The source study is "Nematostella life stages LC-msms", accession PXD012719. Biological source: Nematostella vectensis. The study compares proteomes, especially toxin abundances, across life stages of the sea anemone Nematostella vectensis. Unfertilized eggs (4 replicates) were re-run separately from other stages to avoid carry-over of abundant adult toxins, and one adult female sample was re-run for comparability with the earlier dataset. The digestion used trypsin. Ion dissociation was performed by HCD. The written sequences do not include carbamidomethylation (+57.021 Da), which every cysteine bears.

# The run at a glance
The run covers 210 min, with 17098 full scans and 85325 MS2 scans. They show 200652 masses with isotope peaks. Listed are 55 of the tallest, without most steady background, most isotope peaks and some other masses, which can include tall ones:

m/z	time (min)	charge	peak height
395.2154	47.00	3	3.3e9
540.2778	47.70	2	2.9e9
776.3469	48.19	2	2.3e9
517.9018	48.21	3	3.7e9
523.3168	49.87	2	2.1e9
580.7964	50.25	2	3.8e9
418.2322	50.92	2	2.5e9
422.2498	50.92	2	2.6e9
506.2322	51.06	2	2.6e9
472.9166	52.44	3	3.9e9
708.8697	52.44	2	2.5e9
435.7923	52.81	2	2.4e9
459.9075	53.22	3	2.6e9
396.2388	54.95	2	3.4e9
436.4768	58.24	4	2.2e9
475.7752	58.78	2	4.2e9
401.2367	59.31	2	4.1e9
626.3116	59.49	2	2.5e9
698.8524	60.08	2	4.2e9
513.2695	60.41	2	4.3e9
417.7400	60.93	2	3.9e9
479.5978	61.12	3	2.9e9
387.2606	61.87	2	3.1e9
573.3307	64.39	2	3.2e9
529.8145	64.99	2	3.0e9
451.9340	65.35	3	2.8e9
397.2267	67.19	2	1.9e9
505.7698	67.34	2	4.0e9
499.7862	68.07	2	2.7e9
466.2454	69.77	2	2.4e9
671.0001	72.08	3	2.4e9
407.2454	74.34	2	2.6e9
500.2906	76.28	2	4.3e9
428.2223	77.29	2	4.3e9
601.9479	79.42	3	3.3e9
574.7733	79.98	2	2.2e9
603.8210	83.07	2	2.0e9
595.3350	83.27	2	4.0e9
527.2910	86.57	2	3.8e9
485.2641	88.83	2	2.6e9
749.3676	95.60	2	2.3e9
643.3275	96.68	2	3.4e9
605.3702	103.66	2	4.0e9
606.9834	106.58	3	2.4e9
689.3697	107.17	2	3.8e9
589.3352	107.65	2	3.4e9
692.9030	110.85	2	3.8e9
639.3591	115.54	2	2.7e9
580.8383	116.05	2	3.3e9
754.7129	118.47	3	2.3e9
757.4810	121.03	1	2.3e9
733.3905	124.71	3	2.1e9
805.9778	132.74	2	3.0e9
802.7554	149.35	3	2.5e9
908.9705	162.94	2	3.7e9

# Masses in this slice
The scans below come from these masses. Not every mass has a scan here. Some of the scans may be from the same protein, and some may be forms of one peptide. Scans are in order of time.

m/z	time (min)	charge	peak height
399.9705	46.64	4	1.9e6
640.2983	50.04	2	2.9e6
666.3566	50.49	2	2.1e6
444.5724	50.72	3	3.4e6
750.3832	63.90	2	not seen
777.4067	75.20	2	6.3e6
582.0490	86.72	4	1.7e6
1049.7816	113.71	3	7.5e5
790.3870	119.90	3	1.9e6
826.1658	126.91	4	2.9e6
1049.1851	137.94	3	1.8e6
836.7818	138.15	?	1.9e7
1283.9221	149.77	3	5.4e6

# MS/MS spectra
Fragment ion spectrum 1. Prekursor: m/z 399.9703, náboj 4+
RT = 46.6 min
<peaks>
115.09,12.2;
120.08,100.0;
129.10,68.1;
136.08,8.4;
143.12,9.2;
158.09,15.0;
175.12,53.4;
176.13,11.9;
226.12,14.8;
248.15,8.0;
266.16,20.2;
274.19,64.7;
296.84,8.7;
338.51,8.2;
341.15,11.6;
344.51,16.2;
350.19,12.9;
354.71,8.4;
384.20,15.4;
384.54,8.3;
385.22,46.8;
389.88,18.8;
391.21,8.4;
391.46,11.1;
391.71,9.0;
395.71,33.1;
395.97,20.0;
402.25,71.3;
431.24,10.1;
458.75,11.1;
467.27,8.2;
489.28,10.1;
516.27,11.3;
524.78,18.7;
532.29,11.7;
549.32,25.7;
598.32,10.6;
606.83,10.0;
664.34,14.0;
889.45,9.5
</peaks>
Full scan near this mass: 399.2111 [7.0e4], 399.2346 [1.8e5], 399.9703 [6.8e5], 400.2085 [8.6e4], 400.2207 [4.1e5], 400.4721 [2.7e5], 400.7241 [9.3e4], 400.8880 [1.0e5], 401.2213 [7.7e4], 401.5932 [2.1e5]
Proposed sequence: HKLSNKPQDFQVR
How sure: almost certain
Annotation: 175.12 y1+, 274.19 y2+, 402.25 y3+, 549.32 y4+, 664.34 y5+, 889.45 y7+, 266.16 b2+, 354.71 b6++, 467.27 b8++, 524.78 b9++, 350.19 b9+++, 598.32 b10++, 158.09 y1-NH3+, 385.22 y3-NH3+, 532.29 y4-NH3+, 248.15 b2-H2O+, 458.75 b8-NH3++, 516.27 b9-NH3++, 395.71 precursor-NH3++++, 226.12 internal-PQ, 341.15 internal-PQD, 120.08 Imm-F, 395.97 precursor-NH3++++ isotope

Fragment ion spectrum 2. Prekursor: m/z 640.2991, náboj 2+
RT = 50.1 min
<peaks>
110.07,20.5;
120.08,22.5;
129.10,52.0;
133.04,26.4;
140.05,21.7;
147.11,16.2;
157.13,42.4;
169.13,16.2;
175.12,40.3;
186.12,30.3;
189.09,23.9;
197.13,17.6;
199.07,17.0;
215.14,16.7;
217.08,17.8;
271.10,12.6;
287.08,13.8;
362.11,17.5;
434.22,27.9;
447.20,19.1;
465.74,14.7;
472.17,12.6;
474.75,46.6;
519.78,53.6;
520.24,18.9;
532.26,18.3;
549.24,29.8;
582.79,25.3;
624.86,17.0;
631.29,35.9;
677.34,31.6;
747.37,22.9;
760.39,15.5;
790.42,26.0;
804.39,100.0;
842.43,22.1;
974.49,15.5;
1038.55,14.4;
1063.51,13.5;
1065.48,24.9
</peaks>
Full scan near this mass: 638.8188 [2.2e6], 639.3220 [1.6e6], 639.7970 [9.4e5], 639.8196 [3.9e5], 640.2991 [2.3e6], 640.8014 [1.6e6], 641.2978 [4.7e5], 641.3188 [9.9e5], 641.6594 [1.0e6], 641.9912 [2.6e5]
Proposed sequence: DTDGTLKDMQR
How sure: almost certain
Annotation: 175.12 y1+, 434.22 y3+, 549.24 y4+, 677.34 y5+, 790.42 y6+, 474.75 y8++, 1063.51 y9+, 532.26 y9++, 582.79 y10++, 217.08 b2+, 465.74 y8-H2O++, 199.07 b2-H2O+, 472.17 b5-H2O+, 189.09 a2+, 631.29 precursor-H2O++

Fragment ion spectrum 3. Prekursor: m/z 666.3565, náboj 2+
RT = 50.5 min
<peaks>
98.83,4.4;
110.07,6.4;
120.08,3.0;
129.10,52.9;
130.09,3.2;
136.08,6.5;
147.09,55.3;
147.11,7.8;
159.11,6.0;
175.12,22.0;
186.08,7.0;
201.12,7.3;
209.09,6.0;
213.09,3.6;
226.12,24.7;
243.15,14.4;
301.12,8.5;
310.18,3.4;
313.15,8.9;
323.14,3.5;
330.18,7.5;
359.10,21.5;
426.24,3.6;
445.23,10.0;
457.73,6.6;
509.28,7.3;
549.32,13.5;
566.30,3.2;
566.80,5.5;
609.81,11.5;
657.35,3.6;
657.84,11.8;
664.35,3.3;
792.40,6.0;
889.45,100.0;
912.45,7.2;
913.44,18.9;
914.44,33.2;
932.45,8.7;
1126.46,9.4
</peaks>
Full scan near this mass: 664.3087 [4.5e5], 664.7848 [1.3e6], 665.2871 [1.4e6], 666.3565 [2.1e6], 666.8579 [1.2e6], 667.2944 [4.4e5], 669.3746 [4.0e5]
Compared with scan 1, the neutral mass is about 265.15 Da lighter. The peaks in common include that scan's y1+, y4+, y5+ and y7+.
Proposed sequence: LSNKPQDFQVR
How sure: almost certain
Annotation: 175.12 y1+, 549.32 y4+, 664.35 y5+, 792.40 y6+, 889.45 y7+, 445.23 y7++, 509.28 y8++, 566.30 y9++, 609.81 y10++, 201.12 b2+, 426.24 b4-NH3+, 912.45 b8-H2O+, 913.44 b8-NH3+, 657.35 precursor-H2O++, 657.84 precursor-NH3++, 226.12 internal-PQ, 243.15 internal-NK, 330.18 internal-SNK, 120.08 Imm-F

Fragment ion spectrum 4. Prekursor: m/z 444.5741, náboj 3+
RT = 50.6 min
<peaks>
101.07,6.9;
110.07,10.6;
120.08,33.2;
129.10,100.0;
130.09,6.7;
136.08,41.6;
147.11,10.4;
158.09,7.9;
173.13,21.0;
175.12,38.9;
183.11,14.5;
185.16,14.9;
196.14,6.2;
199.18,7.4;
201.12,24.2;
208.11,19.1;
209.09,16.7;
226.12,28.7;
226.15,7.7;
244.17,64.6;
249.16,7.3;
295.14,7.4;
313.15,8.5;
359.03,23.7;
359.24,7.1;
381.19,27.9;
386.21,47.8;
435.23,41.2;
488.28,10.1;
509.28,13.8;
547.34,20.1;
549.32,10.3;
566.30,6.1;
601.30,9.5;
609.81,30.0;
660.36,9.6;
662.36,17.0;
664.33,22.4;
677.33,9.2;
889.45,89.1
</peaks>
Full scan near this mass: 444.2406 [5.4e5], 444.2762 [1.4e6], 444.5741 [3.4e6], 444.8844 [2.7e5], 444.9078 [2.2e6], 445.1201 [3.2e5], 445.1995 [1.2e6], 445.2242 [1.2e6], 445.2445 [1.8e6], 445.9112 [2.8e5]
Same neutral mass as scan 3, at another charge and at about the same time. Recurring here: scan 3's b2+, y1+, y4+, y5+, y7+, y8++, y9++ and y10++.
Proposed sequence: LSNKPQDFQVR
How sure: almost certain
Annotation: 175.12 y1+, 549.32 y4+, 664.33 y5+, 889.45 y7+, 509.28 y8++, 566.30 y9++, 609.81 y10++, 201.12 b2+, 158.09 y1-NH3+, 601.30 y10-NH3++, 183.11 b2-H2O+, 173.13 a2+, 101.07 Imm-Q, 120.08 Imm-F

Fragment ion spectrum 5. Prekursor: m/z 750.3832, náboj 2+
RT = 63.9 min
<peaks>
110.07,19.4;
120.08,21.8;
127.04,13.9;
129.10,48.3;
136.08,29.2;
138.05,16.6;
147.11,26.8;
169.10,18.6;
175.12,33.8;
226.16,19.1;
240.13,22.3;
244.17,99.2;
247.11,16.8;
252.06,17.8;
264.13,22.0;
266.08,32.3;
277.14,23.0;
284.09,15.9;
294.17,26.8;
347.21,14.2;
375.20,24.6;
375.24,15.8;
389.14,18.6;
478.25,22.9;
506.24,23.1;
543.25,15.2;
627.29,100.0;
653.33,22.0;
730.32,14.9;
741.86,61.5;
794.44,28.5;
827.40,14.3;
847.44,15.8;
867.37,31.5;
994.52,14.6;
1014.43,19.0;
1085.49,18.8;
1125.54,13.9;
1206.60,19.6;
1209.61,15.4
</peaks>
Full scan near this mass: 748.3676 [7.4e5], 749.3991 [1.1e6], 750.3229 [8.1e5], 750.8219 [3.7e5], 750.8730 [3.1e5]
Proposed sequence: HRPDLIDYDSLR
How sure: highly likely
Annotation: 175.12 y1+, 375.24 y3+, 653.33 y5+, 994.52 y8+, 1206.60 y10+, 294.17 b2+, 506.24 b4+, 847.44 b7+, 1125.54 b9+, 277.14 b2-NH3+, 478.25 a4+, 741.86 precursor-NH3++, 110.07 Imm-H, 136.08 Imm-Y

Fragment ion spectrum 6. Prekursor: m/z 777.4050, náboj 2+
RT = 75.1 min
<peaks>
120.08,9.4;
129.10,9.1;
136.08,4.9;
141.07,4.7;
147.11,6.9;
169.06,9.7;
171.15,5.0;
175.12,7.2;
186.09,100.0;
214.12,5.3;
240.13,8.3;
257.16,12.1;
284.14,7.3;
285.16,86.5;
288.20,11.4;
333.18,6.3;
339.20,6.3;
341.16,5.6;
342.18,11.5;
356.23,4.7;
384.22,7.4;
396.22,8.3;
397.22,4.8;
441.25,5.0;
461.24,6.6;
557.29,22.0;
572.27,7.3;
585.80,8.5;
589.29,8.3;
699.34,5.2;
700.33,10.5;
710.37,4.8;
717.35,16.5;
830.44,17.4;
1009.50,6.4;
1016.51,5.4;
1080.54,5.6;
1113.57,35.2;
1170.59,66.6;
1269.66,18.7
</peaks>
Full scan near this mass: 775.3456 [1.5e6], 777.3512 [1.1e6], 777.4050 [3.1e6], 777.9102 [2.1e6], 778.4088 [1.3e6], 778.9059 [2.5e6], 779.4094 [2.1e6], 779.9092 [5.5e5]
Proposed sequence: ANVVGPWIQQQGEK
How sure: almost certain
Annotation: 147.11 y1+, 333.18 y3+, 461.24 y4+, 589.29 y5+, 717.35 y6+, 830.44 y7+, 1016.51 y8+, 1113.57 y9+, 557.29 y9++, 1170.59 y10+, 585.80 y10++, 1269.66 y11+, 186.09 b2+, 285.16 b3+, 384.22 b4+, 441.25 b5+, 129.10 y1-H2O+, 572.27 y5-NH3+, 699.34 y6-H2O+, 700.33 y6-NH3+, 169.06 b2-NH3+, 257.16 a3+, 356.23 a4+, 214.12 internal-NV, 284.14 internal-PW, 341.16 internal-GPW, 397.22 internal-PWI

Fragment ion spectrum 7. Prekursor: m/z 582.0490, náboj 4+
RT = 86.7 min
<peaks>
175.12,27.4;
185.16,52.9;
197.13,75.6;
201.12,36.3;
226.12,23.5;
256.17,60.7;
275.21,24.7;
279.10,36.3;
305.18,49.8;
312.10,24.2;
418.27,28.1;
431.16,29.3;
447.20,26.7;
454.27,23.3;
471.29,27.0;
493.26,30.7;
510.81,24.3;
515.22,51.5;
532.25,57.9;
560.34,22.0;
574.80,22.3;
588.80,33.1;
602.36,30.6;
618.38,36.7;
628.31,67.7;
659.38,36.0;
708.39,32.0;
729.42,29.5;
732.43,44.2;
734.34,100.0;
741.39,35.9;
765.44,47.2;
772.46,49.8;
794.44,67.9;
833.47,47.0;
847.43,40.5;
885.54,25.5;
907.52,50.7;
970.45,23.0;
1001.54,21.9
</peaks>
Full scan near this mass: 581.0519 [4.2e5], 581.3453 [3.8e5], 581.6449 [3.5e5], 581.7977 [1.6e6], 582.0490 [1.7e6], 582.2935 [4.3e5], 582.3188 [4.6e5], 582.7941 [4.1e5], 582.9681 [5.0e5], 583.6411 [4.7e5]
Proposed sequence: VYRAEDIPQMDSGFIEGIKR at M+1
How sure: about even
Annotation: 175.12 y1+, 602.36 y5+, 493.26 y13+++, 734.34 b6+, 847.43 b7+

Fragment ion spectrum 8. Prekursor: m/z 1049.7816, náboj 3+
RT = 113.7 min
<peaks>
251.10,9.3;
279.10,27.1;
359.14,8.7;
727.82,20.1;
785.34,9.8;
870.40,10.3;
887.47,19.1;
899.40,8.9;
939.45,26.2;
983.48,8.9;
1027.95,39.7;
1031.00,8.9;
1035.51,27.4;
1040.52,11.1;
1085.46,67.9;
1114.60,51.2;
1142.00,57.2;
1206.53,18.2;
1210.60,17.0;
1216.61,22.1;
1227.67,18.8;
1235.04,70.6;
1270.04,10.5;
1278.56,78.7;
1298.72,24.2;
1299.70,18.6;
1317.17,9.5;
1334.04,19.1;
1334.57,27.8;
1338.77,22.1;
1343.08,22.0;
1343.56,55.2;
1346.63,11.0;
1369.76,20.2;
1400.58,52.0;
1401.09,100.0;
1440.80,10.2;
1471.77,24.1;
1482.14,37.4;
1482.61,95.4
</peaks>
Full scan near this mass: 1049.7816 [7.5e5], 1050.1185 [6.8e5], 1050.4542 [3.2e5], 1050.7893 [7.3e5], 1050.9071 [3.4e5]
Proposed sequence: AIYDESGEIDEENIDEDRDWTQYWR
How sure: almost certain
Annotation: 939.45 y6+, 727.82 y10++, 785.34 y11++, 1027.95 y15++, 1085.46 y16++, 1142.00 y17++, 1206.53 y18++, 1235.04 y19++, 1278.56 y20++, 1343.08 y21++, 1400.58 y22++, 1482.14 y23++, 1270.04 y20-NH3++, 1334.57 y21-NH3++, 251.10 internal-YD-CO, 279.10 internal-YD, 1401.09 y22++ isotope

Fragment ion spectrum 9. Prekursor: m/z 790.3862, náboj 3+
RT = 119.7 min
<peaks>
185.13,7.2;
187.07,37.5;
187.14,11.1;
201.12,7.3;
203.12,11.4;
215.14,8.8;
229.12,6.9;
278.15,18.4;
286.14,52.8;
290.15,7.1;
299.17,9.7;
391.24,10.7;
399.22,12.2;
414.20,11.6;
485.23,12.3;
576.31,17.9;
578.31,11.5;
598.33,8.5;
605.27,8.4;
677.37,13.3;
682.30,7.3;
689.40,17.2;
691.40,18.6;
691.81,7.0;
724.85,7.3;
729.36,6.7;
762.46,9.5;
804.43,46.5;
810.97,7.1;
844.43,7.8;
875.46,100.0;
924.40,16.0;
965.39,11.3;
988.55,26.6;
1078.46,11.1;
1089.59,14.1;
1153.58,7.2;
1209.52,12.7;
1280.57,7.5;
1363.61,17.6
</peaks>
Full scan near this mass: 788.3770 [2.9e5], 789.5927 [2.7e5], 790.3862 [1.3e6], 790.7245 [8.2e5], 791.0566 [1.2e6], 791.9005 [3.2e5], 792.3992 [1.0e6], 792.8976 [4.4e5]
Proposed sequence: DAVLSKDDYSDATLADINALMK
How sure: almost certain
Annotation: 278.15 y2+, 391.24 y3+, 576.31 y5+, 689.40 y6+, 804.43 y7+, 875.46 y8+, 988.55 y9+, 1089.59 y10+, 187.07 b2+, 286.14 b3+, 399.22 b4+, 1209.52 b11+, 605.27 b11++, 1280.57 b12+, 299.17 b6-NH3++, 414.20 b8-NH3++, 1363.61 b13-H2O+, 682.30 b13-H2O++, 185.13 internal-LA, 187.14 internal-TL-CO, 201.12 internal-LS, 215.14 internal-TL, 229.12 internal-DI

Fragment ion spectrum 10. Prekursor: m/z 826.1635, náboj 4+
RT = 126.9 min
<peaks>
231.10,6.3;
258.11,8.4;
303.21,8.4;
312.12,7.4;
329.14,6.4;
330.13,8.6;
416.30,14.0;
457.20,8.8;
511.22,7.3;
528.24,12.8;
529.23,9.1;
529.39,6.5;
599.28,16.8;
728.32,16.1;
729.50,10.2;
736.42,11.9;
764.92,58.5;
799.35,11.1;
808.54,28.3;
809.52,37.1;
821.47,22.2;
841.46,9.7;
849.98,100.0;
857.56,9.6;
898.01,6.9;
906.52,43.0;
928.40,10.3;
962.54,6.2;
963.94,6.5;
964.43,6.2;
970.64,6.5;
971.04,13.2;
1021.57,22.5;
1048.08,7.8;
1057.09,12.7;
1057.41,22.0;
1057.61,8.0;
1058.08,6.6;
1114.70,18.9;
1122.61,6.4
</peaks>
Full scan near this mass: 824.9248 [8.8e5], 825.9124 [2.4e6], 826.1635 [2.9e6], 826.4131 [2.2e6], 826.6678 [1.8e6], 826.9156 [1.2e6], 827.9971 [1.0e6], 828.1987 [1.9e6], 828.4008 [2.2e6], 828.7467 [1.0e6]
Proposed sequence: AQQEAAEAEEMATELGLGNNEGSLQSLILKR at M+1
How sure: almost certain
Annotation: 303.21 y2+, 416.30 y3+, 529.39 y4+, 729.50 y6+, 857.56 y7+, 970.64 y8+, 1114.70 y10+, 736.42 y13++, 764.92 y14++, 821.47 y15++, 849.98 y16++, 906.52 y17++, 971.04 y18++, 1021.57 y19++, 1057.09 y20++, 1122.61 y21++, 457.20 b4+, 528.24 b5+, 599.28 b6+, 728.32 b7+, 799.35 b8+, 928.40 b9+, 841.46 y16-NH3++, 898.01 y17-NH3++, 962.54 y18-NH3++, 1048.08 y20-H2O++, 511.22 b5-NH3+, 231.10 internal-TE, 258.11 internal-QE, 312.12 internal-EAE-H2O, 329.14 internal-QEA, 330.13 internal-EAE

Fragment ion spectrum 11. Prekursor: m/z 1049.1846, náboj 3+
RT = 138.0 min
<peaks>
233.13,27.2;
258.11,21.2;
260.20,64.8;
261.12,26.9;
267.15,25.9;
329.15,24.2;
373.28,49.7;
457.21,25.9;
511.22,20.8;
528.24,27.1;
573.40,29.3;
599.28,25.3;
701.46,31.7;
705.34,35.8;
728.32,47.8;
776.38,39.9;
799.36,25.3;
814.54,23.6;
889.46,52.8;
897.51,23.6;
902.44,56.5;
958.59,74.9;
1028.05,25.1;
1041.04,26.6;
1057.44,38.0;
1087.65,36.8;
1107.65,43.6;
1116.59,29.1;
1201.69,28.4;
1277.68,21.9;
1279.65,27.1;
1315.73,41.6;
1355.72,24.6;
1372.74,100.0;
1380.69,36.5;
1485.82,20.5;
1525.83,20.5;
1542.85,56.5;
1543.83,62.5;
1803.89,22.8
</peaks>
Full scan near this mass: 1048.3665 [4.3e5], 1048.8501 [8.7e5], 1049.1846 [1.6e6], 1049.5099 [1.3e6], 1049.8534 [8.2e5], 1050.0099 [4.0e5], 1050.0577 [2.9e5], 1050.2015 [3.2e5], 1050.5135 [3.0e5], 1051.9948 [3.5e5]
Proposed sequence: AQQEAAEAEEMATELGLGNNEGSLQSLILK at M+1
How sure: almost certain
Annotation: 260.20 y2+, 373.28 y3+, 573.40 y5+, 701.46 y6+, 814.54 y7+, 958.59 y9+, 1087.65 y10+, 1201.69 y11+, 1315.73 y12+, 1372.74 y13+, 1485.82 y14+, 1542.85 y15+, 457.21 b4+, 528.24 b5+, 599.28 b6+, 728.32 b7+, 799.36 b8+, 1057.44 b10+, 1355.72 y13-NH3+, 1525.83 y15-NH3+, 511.22 b5-NH3+, 258.11 internal-QE, 329.15 internal-QEA

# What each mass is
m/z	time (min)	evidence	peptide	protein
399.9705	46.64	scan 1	HKLSNKPQDFQVR	C2 domain-containing protein (A7SHC0)
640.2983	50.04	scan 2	DTDGTLKDMQR	Alpha actinin (A7S4X0)
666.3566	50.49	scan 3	LSNKPQDFQVR	C2 domain-containing protein (A7SHC0)
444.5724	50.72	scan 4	LSNKPQDFQVR	C2 domain-containing protein (A7SHC0)
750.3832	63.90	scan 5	HRPDLIDYDSLR	Alpha actinin (A7S4X0)
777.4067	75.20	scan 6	ANVVGPWIQQQGEK	Alpha actinin (A7S4X0)
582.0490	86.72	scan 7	VYRAEDIPQMDSGFIEGIKR at M+1 (uncertain)	C2 domain-containing protein (A7SHC0), if the peptide is right
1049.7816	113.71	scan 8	AIYDESGEIDEENIDEDRDWTQYWR	J domain-containing protein (A7S1H0)
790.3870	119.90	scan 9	DAVLSKDDYSDATLADINALMK	Alpha actinin (A7S4X0)
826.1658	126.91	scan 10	AQQEAAEAEEMATELGLGNNEGSLQSLILKR at M+1	J domain-containing protein (A7S1H0)
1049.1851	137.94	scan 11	AQQEAAEAEEMATELGLGNNEGSLQSLILK at M+1	J domain-containing protein (A7S1H0)
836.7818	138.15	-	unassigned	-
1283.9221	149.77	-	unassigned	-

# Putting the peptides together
- Scans 1, 3 and 4: 2 peptides of C2 domain-containing protein (NEMVEDRAFT_v1g50268, A7SHC0). These scans cover residues 8-20 of its 1189 residues. Scan 7 may belong here too.
- Scans 2, 5, 6 and 9: 4 peptides of Alpha actinin (NEMVEDRAFT_v1g206855, A7S4X0). These scans cover residues 182-193, 297-307, 410-431 and 643-656 of its 896 residues.
- Scans 8, 10 and 11: 3 peptides of J domain-containing protein (NEMVEDRAFT_v1g184512, A7S1H0). These scans cover residues 76-100 and 191-221 of its 257 residues.